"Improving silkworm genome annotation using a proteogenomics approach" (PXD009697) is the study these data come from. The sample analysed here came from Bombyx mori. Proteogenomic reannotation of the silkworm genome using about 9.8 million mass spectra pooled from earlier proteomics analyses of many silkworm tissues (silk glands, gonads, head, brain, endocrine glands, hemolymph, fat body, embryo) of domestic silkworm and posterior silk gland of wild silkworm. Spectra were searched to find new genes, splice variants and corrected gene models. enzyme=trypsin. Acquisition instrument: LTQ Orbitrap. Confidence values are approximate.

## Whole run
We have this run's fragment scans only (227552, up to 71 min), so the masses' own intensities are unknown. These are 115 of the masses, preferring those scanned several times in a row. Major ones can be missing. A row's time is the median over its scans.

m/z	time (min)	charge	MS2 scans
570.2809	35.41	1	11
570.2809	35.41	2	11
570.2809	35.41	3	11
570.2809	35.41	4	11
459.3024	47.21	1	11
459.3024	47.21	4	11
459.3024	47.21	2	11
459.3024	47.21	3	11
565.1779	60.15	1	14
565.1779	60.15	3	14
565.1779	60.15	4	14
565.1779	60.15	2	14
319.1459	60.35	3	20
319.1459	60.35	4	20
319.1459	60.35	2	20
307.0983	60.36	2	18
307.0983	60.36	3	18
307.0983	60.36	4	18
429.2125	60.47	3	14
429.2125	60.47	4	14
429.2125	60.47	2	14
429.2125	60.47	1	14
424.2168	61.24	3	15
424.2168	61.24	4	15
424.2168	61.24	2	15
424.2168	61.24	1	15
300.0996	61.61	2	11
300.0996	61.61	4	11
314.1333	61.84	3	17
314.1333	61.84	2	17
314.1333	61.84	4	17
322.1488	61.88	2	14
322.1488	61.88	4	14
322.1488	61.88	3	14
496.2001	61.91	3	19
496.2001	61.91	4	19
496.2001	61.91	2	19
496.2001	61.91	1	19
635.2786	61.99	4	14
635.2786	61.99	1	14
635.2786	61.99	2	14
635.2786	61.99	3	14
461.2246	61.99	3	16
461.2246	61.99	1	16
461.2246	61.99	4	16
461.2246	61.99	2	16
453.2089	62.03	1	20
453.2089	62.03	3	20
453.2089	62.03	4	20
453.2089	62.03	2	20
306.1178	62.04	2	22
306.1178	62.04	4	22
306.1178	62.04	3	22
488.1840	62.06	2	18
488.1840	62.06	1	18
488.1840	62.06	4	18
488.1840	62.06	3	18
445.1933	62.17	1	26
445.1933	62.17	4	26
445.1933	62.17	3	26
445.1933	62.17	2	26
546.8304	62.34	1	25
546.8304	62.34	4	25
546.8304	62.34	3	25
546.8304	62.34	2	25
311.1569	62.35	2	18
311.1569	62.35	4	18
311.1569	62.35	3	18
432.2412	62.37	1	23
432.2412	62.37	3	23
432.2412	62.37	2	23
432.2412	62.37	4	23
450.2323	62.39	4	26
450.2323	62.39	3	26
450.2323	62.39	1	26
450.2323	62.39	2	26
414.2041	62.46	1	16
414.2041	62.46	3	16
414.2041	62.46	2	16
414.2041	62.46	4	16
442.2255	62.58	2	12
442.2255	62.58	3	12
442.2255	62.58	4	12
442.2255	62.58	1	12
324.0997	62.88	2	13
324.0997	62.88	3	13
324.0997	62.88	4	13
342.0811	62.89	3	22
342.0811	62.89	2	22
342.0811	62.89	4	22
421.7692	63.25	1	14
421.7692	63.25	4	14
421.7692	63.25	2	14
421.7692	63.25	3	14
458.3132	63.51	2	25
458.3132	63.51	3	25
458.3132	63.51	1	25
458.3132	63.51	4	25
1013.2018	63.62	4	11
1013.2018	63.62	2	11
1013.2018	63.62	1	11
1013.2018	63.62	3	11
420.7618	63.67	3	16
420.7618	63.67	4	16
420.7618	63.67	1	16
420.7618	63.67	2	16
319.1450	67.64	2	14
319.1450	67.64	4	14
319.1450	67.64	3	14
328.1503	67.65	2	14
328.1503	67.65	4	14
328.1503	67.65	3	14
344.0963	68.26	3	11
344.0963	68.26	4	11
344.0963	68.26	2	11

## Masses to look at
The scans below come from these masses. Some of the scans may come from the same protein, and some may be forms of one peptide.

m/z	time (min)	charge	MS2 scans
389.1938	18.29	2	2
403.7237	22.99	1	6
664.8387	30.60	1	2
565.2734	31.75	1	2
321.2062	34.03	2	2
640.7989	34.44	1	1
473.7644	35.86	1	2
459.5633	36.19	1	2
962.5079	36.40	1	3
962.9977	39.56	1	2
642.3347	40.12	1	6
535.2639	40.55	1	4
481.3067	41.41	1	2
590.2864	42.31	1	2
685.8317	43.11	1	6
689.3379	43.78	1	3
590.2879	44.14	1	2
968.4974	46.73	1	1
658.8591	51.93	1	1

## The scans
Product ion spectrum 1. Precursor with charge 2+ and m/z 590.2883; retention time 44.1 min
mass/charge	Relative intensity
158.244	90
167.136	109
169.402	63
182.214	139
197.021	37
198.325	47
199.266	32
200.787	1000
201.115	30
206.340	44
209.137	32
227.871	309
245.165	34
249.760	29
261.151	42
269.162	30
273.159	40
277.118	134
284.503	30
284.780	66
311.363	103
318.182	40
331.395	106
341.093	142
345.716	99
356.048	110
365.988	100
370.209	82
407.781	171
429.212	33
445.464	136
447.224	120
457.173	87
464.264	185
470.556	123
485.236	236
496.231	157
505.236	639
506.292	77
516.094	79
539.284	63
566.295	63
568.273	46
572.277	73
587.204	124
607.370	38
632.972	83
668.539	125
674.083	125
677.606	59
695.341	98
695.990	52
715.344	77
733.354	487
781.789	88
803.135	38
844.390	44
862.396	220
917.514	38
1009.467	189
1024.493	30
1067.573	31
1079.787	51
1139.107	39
Peptide candidates:
* GIFEFTDTIH (99%)
Peak labels:
mz,ion
505.236,y8(2+)
733.354,y6
485.236,y4
862.396,y7
1009.467,y8
496.231,y8-18(2+)
447.224,b4
695.341,b6
370.209,y3
715.344,y6-18
568.273,y5-18
844.390,y7-18
318.182,b3
429.212,b4-18
1024.493,b9
269.162,y2

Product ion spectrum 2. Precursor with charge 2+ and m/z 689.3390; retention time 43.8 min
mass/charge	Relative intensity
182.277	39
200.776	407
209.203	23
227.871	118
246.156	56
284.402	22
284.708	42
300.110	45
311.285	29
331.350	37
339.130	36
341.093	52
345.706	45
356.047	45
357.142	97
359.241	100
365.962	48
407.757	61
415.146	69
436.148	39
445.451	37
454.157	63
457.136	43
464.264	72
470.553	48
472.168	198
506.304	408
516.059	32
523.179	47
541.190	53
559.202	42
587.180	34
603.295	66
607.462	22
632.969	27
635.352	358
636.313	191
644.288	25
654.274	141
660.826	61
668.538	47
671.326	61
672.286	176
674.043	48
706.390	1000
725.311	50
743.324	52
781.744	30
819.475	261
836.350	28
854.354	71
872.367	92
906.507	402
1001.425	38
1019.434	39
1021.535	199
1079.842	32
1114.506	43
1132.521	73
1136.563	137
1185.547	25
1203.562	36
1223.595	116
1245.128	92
Peptide candidates:
* GPSDDSIAQ(deam)FLAR (99%)
Peak labels:
mz,ion
706.390,y6
906.507,y8
635.352,y5
819.475,y7
1021.535,y9
472.168,b5
672.286,b7
654.274,b7-18
1136.563,y10
1223.595,y11
359.241,y3
357.142,b4
872.367,b9
1132.521,b11
854.354,b9-18
415.146,PSDD internal
603.295,y11-18(2+)
454.157,b5-18
660.826,y12(2+)
246.156,y2
541.190,b6-18
743.324,b8
725.311,b8-18
1114.506,b11-18
559.202,b6
1019.434,b10
1001.425,b10-18
339.130,b4-18
1203.562,b12
1185.547,b12-18
644.288,a7

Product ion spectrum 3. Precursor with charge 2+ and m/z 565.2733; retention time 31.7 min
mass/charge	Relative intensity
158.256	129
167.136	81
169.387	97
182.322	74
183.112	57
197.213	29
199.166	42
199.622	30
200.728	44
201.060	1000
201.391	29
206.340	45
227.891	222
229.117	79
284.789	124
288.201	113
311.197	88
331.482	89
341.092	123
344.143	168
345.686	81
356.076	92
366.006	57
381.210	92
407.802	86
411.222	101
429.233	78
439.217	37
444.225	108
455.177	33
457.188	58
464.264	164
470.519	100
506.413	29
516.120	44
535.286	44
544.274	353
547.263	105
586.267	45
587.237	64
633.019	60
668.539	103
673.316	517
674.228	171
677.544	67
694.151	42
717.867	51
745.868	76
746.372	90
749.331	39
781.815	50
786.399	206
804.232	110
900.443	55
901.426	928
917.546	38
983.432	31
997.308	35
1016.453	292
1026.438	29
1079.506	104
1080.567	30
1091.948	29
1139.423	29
Peptide candidates:
* IDN(deam)LEYYAK (99%)
Peak labels:
mz,ion
901.426,y7
673.316,y5
544.274,y4
1016.453,y8
786.399,y6
344.143,b3
381.210,y3
229.117,b2
586.267,b5
749.331,b6
439.217,b4-18
983.432,b8

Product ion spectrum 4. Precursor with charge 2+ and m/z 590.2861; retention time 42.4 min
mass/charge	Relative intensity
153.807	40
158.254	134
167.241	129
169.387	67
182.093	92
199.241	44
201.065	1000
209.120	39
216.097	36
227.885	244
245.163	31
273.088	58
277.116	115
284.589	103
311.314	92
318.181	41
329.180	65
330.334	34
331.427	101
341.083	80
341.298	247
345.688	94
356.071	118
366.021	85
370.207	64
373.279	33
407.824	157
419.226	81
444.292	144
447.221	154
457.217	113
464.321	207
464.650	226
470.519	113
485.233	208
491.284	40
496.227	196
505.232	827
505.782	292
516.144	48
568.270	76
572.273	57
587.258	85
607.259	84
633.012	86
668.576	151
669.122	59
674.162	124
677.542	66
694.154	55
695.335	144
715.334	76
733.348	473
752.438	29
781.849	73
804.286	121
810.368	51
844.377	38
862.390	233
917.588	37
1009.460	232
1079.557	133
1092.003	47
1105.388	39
Same precursor as scan 1, but 2 min earlier. Shared peaks include that scan's b4, b6, y3, y4, y6, y7, y8 and y8(2+).
Peptide candidates:
* GIFEFTDTIH (99%)
Peak labels:
mz,ion
505.232,y8(2+)
733.348,y6
862.390,y7
1009.460,y8
485.233,y4
496.227,y8-18(2+)
447.221,b4
695.335,b6
419.226,a4
568.270,y5-18
715.334,y6-18
370.207,y3
810.368,b7
318.181,b3
844.377,y7-18

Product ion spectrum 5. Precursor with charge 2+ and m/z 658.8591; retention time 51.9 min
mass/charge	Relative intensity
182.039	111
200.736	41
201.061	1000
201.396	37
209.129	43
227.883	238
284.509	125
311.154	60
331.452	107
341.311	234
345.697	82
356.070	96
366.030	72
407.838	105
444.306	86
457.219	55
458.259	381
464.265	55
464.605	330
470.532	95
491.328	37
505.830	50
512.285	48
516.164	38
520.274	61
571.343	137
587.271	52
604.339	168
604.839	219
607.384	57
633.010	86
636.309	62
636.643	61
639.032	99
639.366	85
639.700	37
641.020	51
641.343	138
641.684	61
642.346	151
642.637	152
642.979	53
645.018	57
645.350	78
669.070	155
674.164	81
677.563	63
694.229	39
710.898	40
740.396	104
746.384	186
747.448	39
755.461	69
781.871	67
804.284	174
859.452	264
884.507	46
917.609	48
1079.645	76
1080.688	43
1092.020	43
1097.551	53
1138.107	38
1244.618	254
Peptide candidates:
* GFDLQ(deam)LALPVDK (60%)
Peak labels:
mz,ion
458.259,y4
859.452,b8
571.343,y5
755.461,y7
884.507,y8

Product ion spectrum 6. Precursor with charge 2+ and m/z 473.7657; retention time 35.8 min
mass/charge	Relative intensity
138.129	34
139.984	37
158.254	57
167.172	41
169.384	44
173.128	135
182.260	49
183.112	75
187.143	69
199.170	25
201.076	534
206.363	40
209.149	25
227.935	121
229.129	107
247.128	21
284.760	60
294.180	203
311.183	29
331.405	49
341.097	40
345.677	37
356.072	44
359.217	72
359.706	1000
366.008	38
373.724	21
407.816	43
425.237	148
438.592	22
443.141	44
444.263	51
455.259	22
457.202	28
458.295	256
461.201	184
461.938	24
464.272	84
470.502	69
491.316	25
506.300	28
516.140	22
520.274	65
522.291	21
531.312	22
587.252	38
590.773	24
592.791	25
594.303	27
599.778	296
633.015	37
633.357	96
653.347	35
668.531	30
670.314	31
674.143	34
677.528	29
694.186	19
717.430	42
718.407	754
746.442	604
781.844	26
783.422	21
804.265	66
Peptide candidates:
* LN(deam)PVIN(deam)FK (90%)
Peak labels:
mz,ion
359.706,y6(2+)
718.407,y6
294.180,y2
425.237,b4
653.347,b6
311.183,y5(2+)
522.291,y4

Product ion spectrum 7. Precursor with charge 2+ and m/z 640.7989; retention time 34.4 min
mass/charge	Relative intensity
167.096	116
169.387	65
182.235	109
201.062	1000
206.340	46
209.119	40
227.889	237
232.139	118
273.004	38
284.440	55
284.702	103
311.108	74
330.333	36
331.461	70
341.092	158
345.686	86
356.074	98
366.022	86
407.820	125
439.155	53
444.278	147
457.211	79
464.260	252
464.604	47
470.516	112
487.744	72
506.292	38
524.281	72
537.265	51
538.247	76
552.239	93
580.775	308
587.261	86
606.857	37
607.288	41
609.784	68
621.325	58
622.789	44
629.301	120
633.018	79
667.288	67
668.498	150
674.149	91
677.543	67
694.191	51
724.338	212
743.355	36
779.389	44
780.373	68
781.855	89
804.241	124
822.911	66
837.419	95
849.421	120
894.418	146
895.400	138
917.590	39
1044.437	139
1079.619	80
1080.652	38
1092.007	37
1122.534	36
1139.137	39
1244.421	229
Peptide candidates:
* GTN(deam)INLEFEN(deam)K (40%)
* GTNIN(deam)LEFEN(deam)K (15%)
The peaks do not settle the modification site.
Peak labels, assuming the first:
mz,ion
894.418,y7
538.247,y4
780.373,y6
667.288,y5
743.355,b7
1122.534,y9

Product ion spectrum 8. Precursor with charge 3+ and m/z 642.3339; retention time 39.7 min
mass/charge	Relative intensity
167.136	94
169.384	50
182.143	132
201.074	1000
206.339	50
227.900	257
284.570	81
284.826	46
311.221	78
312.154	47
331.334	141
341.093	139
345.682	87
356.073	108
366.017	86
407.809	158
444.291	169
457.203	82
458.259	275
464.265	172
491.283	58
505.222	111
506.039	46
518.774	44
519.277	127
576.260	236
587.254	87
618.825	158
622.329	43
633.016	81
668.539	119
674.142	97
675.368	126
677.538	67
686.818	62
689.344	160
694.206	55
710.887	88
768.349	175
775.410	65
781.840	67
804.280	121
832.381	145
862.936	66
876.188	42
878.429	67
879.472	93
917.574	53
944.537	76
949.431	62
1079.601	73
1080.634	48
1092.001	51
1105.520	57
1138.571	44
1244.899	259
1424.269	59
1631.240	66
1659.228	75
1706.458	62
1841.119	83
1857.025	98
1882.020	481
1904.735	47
Peptide candidates:
* SIYKPILEYQ(deam)LAEDGGK (80%)
Peak labels:
mz,ion
576.260,y6
464.265,b8-17(2+)
689.344,y7
618.825,b10(2+)
675.368,b11(2+)
505.222,y5
710.887,b12(2+)
944.537,b8
862.936,y15(2+)
775.410,b13(2+)

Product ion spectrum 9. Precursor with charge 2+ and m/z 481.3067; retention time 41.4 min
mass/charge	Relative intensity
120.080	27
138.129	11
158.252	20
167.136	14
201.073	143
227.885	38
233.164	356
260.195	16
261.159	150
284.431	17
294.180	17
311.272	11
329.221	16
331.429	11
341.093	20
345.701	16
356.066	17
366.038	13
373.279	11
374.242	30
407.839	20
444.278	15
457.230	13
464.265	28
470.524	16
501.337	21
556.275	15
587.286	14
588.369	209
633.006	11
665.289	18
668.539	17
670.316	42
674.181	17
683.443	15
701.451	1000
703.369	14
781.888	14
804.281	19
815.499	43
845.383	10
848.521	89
Peptide candidates:
* IFLSQLLK (99%)
Peak labels:
mz,ion
701.451,y6
233.164,a2
588.369,y5
261.159,b2
848.521,y7
815.499,b7
374.242,b3
120.080,imm. F
501.337,y4
260.195,y2
683.443,y6-18
373.279,y3

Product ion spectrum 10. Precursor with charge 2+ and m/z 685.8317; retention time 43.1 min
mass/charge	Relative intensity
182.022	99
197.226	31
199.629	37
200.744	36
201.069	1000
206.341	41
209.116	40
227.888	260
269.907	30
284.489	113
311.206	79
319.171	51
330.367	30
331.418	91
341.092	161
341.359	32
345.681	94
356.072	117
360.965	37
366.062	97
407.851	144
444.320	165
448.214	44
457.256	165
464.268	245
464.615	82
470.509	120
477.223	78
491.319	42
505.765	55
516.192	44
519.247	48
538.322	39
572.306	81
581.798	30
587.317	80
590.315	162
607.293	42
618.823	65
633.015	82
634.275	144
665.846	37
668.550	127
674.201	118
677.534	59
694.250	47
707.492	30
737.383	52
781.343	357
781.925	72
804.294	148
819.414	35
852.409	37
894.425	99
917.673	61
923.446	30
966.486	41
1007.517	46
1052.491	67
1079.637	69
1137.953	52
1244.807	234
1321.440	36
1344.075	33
Peptide candidates:
* SFELLFDAEGSR (99%)
Peak labels:
mz,ion
781.343,y7
590.315,b5
634.275,y6
894.425,y8
572.306,b5-18
1052.491,b9
737.383,b6
319.171,y3
519.247,y5
1007.517,y9
448.214,y4
852.409,b7
923.446,b8

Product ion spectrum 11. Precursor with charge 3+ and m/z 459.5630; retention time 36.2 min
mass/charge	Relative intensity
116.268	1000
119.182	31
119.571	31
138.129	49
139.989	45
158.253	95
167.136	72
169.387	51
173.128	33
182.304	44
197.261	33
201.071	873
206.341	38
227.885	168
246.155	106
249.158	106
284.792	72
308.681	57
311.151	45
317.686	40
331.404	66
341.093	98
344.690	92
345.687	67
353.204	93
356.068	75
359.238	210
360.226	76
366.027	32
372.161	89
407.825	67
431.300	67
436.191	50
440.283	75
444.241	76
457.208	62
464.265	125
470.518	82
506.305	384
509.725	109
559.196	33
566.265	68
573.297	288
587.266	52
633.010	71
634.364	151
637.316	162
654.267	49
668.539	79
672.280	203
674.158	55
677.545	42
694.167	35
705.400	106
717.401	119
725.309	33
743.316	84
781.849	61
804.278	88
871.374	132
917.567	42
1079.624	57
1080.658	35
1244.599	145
Against scan 2, the neutral mass is about 1.00 Da lighter. Recurring here: scan 2's b6, b7, b8, y2 and y3. Shifted by that mass: that scan's b9 to 871.374, y5 to 634.364, y6 to 705.400.
Peptide candidates:
* GPSDDSIAQFLAR (99%)
Peak labels:
mz,ion
506.305,y4
359.238,y3
672.280,b7
634.364,y5
871.374,b9
705.400,y6
246.155,y2
353.204,y6(2+)
344.690,y6-17(2+)
743.316,b8
654.267,b7-18
317.686,y5(2+)
725.309,b8-18
559.196,b6

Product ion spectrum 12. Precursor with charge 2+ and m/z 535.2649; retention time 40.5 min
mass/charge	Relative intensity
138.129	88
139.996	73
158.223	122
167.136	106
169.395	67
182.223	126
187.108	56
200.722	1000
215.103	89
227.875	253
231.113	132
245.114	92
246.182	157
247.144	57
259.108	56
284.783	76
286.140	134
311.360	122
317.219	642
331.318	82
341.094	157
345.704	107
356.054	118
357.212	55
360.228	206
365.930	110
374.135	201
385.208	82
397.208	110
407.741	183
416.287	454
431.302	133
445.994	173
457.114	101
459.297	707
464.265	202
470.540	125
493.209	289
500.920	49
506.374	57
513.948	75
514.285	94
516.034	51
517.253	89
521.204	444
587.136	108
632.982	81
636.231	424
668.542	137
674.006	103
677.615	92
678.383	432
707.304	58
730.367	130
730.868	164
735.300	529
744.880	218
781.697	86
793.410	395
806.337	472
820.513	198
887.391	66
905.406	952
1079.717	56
Peptide candidates:
* EFDFDVAVK (99%)
Peak labels:
mz,ion
905.406,b8-18
317.219,y3
735.300,b6-18
806.337,b7-18
416.287,y4
521.204,b4-18
678.383,y6
636.231,b5-18
793.410,y7
374.135,b3-18
246.182,y2
286.140,DVA internal
397.208,y7(2+)
514.285,y5-17
215.103,DV internal
385.208,DVAV internal
259.108,b2-18
187.108,DV-28 internal

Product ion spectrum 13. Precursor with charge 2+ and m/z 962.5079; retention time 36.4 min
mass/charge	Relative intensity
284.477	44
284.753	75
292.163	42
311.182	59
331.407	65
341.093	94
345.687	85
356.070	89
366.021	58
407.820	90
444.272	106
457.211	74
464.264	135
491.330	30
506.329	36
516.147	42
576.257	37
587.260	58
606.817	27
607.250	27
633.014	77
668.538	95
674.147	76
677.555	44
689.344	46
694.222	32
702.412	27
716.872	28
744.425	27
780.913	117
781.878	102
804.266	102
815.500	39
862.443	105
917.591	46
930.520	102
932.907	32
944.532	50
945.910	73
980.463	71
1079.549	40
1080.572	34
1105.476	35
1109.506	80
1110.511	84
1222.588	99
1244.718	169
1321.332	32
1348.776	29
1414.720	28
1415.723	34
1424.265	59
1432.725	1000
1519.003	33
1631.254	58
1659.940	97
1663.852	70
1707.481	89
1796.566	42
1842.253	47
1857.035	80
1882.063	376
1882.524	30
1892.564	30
Peptide candidates:
* SIYKPILEYQLAEDGGK (99%)
Peak labels:
mz,ion
1432.725,y13
464.264,b8-17(2+)
780.913,y14(2+)
862.443,y15(2+)
1222.588,y11
1110.511,y10 M+1
1109.506,y10
980.463,y9
1663.852,b14
944.532,b8
689.344,y7
815.500,b7
576.257,y6
1415.723,y13-18 M+1
716.872,y13(2+)
1414.720,y13-18
702.412,b6

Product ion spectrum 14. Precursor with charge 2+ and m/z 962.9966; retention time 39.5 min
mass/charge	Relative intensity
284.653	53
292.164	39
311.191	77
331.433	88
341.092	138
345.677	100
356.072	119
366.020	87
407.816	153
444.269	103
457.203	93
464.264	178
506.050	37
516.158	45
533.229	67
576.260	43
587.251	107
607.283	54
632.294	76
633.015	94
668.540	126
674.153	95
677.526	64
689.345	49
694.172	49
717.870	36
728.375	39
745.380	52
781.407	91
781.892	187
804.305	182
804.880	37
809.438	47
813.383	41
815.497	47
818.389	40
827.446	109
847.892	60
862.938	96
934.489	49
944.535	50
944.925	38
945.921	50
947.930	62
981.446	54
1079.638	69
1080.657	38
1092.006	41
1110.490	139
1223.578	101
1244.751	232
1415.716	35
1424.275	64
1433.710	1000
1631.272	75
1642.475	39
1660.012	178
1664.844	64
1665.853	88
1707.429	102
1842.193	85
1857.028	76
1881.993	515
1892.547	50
Relative to scan 13, the neutral mass is about 0.98 Da heavier. The peaks in common include that scan's b7, b8, y6 and y7. Shifted by that mass: scan 13's b14 to 1664.844, y9 to 981.446, y10 to 1110.490, y11 to 1223.578, y13 to 1433.710.
Peptide candidates:
* SIYKPILEYQ(deam)LAEDGGK (99%)
Peak labels:
mz,ion
1433.710,y13
464.264,b8-17(2+)
1110.490,y10
1223.578,y11
862.938,y15(2+)
781.407,y14(2+)
1665.853,b14 M+1
1664.844,b14
981.446,y9
944.535,b8
689.345,y7
815.497,b7
576.260,y6
818.389,y8
1415.716,y13-18

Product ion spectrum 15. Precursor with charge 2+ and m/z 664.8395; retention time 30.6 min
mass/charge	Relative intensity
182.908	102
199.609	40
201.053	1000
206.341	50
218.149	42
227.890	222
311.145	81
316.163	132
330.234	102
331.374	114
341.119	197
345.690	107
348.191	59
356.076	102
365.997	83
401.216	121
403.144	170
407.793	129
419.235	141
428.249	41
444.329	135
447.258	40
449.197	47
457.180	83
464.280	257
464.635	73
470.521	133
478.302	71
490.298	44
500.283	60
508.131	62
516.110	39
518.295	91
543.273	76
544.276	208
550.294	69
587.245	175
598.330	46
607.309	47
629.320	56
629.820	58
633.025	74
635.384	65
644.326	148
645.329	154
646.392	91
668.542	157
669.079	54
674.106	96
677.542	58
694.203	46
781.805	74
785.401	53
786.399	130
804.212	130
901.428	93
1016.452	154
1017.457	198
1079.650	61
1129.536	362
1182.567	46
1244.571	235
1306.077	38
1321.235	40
Against scan 3, the neutral mass is about 199.13 Da heavier. Shared peaks include that scan's y4, y6, y7 and y8. Shifted by that mass: scan 3's b2 to 428.249 (b4 here), b3 to 543.273 (b5 here), b5 to 785.401 (b7 here), b8 to 1182.567 (b10 here).
Peptide candidates:
* AKIDN(deam)LEYYAK (99%)
Peak labels:
mz,ion
1129.536,y9
544.276,y4
1016.452,y8
786.399,y6
901.428,y7
543.273,b5
629.820,y10(2+) M+1
629.320,y10(2+)
785.401,b7
1182.567,b10
218.149,y2
428.249,b4

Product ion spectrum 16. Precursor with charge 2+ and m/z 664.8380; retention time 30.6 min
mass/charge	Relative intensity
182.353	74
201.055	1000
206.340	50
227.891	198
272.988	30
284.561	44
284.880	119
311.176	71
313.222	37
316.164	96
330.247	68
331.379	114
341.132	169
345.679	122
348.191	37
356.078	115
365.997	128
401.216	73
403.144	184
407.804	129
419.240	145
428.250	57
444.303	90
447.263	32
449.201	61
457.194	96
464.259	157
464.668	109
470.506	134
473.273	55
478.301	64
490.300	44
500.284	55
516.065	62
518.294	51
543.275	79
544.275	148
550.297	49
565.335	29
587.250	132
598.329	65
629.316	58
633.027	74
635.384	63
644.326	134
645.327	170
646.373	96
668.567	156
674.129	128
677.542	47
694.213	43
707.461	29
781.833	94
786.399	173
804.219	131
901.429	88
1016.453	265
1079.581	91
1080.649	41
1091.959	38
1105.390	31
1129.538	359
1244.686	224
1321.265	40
Same precursor as scan 15 and at about the same time. Shared peaks include that scan's b4, b5, y4, y6, y7, y8, y9 and y10(2+).
Peptide candidates:
* AKIDN(deam)LEYYAK (99%)
Peak labels:
mz,ion
1129.538,y9
1016.453,y8
786.399,y6
544.275,y4
901.429,y7
543.275,b5
629.316,y10(2+)
428.250,b4
313.222,b3

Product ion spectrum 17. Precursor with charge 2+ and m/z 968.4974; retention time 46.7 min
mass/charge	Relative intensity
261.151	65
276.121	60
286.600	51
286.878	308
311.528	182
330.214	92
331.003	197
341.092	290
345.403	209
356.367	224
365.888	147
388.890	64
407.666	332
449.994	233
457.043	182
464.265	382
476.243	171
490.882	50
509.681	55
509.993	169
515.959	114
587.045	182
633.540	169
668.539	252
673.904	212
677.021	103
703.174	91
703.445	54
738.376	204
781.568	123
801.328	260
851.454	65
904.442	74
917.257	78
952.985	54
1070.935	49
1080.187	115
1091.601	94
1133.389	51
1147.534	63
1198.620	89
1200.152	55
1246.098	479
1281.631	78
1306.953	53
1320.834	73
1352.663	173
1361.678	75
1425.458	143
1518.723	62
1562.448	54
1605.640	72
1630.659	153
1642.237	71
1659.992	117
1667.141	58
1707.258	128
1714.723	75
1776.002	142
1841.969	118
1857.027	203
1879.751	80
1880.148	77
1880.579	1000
Peptide candidates:
* Q(deam)ELLVASN(deam)DLLYVTAER (50%)
Peak labels:
mz,ion
738.376,y6
1352.663,y12
476.243,y4
1198.620,b11
1281.631,y11
1361.678,b12
851.454,y7

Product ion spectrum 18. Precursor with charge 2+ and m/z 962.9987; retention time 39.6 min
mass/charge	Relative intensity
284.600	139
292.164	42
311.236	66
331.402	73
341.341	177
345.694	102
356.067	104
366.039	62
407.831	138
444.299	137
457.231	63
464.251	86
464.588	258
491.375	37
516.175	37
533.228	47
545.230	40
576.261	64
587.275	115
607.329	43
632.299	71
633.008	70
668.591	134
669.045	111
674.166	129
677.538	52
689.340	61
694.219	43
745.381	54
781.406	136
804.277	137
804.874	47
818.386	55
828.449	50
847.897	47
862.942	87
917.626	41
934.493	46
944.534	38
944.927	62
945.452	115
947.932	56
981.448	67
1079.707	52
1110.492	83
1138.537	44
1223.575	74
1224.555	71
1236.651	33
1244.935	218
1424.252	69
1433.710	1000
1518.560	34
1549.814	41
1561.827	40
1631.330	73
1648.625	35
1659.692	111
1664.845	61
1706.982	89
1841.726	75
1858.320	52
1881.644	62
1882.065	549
Same precursor as scan 14 and at about the same time. Recurring here: that scan's y7, y8, y9, y10, y11, y13, y14(2+) and y15(2+).
Peptide candidates:
* SIYKPILEYQ(deam)LAEDGGK (99%)
Peak labels:
mz,ion
1433.710,y13
781.406,y14(2+)
862.942,y15(2+)
1110.492,y10
1223.575,y11
981.448,y9
576.261,y6
1664.845,b14
689.340,y7
818.386,y8
1549.814,b13
1561.827,y14
944.534,b8
1236.651,b10

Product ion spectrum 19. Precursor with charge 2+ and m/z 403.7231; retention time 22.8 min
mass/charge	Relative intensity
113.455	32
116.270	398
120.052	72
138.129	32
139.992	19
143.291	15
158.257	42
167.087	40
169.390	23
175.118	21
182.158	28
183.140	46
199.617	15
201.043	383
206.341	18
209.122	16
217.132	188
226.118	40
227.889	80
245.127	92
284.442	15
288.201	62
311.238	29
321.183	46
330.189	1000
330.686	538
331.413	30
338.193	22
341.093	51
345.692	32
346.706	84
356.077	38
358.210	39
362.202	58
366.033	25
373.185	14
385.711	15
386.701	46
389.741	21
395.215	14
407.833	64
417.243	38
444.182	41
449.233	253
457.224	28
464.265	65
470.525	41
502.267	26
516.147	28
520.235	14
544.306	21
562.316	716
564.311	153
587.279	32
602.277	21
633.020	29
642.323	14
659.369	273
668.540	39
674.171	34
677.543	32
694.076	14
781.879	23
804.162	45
Peptide candidates:
* FPLSGSAK (99%)
Peak labels:
mz,ion
330.189,y7(2+)
562.316,y6
659.369,y7
449.233,y5
217.132,a2
245.127,b2
362.202,y4
321.183,y7-18(2+)
358.210,b3
502.267,b5
544.306,y6-18
642.323,b7-18

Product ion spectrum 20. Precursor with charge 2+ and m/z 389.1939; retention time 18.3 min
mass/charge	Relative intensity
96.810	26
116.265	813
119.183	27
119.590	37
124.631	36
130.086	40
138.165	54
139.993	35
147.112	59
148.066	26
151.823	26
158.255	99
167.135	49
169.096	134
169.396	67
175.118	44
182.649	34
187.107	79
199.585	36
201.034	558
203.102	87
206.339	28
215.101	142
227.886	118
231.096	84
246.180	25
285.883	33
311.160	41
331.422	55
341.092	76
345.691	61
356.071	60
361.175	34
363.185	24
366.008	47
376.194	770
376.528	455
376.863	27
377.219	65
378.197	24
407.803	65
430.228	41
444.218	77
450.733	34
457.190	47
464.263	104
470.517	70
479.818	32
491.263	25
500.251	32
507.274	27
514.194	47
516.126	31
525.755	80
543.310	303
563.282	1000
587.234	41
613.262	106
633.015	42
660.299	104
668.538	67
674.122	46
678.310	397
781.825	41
Peptide candidates:
* VDGQ(deam)MVK (95%)
Peak labels:
mz,ion
563.282,y5
678.310,y6
215.101,b2
613.262,b6-18
660.299,y6-18
187.107,a2
377.219,y3
147.112,y1
514.194,b5-18
130.086,y1-17
246.180,y2

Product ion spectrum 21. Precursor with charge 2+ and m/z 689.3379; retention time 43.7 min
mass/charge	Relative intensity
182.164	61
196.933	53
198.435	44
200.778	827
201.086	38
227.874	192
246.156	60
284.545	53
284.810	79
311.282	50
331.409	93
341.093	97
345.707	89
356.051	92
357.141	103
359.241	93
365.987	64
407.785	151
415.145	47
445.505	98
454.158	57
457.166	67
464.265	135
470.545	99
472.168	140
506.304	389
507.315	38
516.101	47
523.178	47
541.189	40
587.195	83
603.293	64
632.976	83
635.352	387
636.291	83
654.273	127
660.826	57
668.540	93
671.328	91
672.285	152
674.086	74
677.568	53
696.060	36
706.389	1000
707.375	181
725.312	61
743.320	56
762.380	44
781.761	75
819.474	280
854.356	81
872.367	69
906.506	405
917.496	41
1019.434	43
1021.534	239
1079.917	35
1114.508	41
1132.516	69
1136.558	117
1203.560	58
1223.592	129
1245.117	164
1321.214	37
The same precursor as scan 2 and at about the same time. Shared peaks include that scan's y5, y6, y7, y8, y9, y10, y11 and y12(2+).
Peptide candidates:
* GPSDDSIAQ(deam)FLAR (99%)
Peak labels:
mz,ion
706.389,y6
906.506,y8
506.304,y4
635.352,y5
819.474,y7
1021.534,y9
672.285,b7
472.168,b5
1223.592,y11
654.273,b7-18
1136.558,y10
357.141,b4
359.241,y3
854.356,b9-18
1132.516,b11
872.367,b9
603.293,y11-18(2+)
725.312,b8-18
246.156,y2
1203.560,b12
660.826,y12(2+)
454.158,b5-18
743.320,b8
415.145,PSDD internal
1019.434,b10
1114.508,b11-18
541.189,b6-18
201.086,AQ(deam) internal

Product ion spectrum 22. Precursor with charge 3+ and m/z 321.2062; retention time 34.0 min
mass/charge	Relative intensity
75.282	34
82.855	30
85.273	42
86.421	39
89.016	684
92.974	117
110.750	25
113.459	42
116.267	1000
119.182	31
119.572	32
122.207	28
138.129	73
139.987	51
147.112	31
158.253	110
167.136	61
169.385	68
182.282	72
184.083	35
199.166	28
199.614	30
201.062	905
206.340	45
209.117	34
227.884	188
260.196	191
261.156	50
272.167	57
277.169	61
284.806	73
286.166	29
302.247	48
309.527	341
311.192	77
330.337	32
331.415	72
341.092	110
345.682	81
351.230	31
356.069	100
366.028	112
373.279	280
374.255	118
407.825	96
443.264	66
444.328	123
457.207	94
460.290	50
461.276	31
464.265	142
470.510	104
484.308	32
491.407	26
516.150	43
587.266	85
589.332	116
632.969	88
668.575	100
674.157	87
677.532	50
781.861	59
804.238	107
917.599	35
The same neutral mass as scan 9, at another charge, but 7 min earlier. Recurring here: that scan's b2, y2 and y3.
Peptide candidates:
* IFLSQLLK (90%)
Peak labels:
mz,ion
373.279,y3
260.196,y2
589.332,b5
443.264,b4-18
261.156,b2
484.308,y4-17
147.112,y1
461.276,b4
351.230,y6(2+)

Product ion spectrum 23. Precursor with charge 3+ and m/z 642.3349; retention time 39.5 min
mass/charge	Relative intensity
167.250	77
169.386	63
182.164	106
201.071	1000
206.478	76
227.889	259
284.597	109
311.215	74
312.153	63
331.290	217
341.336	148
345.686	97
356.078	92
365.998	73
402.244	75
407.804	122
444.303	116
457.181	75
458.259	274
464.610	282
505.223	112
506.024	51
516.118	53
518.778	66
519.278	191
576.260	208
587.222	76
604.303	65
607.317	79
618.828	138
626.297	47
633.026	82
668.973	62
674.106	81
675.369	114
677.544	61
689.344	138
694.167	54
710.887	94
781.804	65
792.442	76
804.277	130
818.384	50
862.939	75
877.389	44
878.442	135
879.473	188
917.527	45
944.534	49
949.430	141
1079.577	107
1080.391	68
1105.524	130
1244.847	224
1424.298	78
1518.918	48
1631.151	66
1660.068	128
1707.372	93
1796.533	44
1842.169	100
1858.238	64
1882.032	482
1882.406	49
Same neutral mass as scan 18, in a different charge state and at about the same time. The peaks in common include that scan's b8, y6, y7, y8 and y15(2+).
Peptide candidates:
* SIYKPILEYQ(deam)LAEDGGK (85%)
Peak labels:
mz,ion
576.260,y6
689.344,y7
618.828,b10(2+)
675.369,b11(2+)
505.223,y5
710.887,b12(2+)
862.939,y15(2+)
818.384,y8
944.534,b8

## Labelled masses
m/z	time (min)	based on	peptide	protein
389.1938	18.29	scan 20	VDGQ(deam)MVK	Apolipophorins (A0A8R2AHC4)
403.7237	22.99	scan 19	FPLSGSAK	Apolipophorins (A0A8R2AHC4)
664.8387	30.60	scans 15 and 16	AKIDN(deam)LEYYAK	Apolipophorins (A0A8R2AHC4)
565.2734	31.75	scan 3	IDN(deam)LEYYAK	Apolipophorins (A0A8R2AHC4)
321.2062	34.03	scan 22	IFLSQLLK	Apolipophorins (A0A8R2AHC4)
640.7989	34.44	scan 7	GTN(deam)INLEFEN(deam)K (only a guess)	Apolipophorins (A0A8R2AHC4), if the peptide is right
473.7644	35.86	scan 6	LN(deam)PVIN(deam)FK	Apolipophorins (A0A8R2AHC4)
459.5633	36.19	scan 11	GPSDDSIAQFLAR	Apolipophorins (A0A8R2AHC4)
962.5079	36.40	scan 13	SIYKPILEYQLAEDGGK	Apolipophorins (A0A8R2AHC4)
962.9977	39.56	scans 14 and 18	SIYKPILEYQ(deam)LAEDGGK	Apolipophorins (A0A8R2AHC4)
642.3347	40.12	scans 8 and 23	SIYKPILEYQ(deam)LAEDGGK	Apolipophorins (A0A8R2AHC4)
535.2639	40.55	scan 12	EFDFDVAVK	Apolipophorins (A0A8R2AHC4)
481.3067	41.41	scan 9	IFLSQLLK	Apolipophorins (A0A8R2AHC4)
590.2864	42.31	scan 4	GIFEFTDTIH	Apolipophorins (A0A8R2AHC4)
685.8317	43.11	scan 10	SFELLFDAEGSR	Apolipophorins (A0A8R2AHC4)
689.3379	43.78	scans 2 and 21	GPSDDSIAQ(deam)FLAR	Apolipophorins (A0A8R2AHC4)
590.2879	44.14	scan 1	GIFEFTDTIH	Apolipophorins (A0A8R2AHC4)
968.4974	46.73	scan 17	Q(deam)ELLVASN(deam)DLLYVTAER (uncertain)	Apolipophorins (A0A8R2AHC4), if the peptide is right
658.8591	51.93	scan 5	GFDLQ(deam)LALPVDK (uncertain)	Apolipophorins (A0A8R2AHC4), if the peptide is right

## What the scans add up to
- Scans 1, 2, 3, 4, 6, 9, 10, 11, 12, 13, 14, 15, 16, 18, 19, 20, 21, 22 and 23: 11 peptides of Apolipophorins (A0A8R2AHC4). These scans cover residues 966-986, 1015-1026, 1075-1085, 1097-1113, 1119-1125, 1164-1172, 1194-1201, 1204-1213 and 1231-1238 of its 3317 residues. Scans 5, 7, 8 and 17 may belong here too.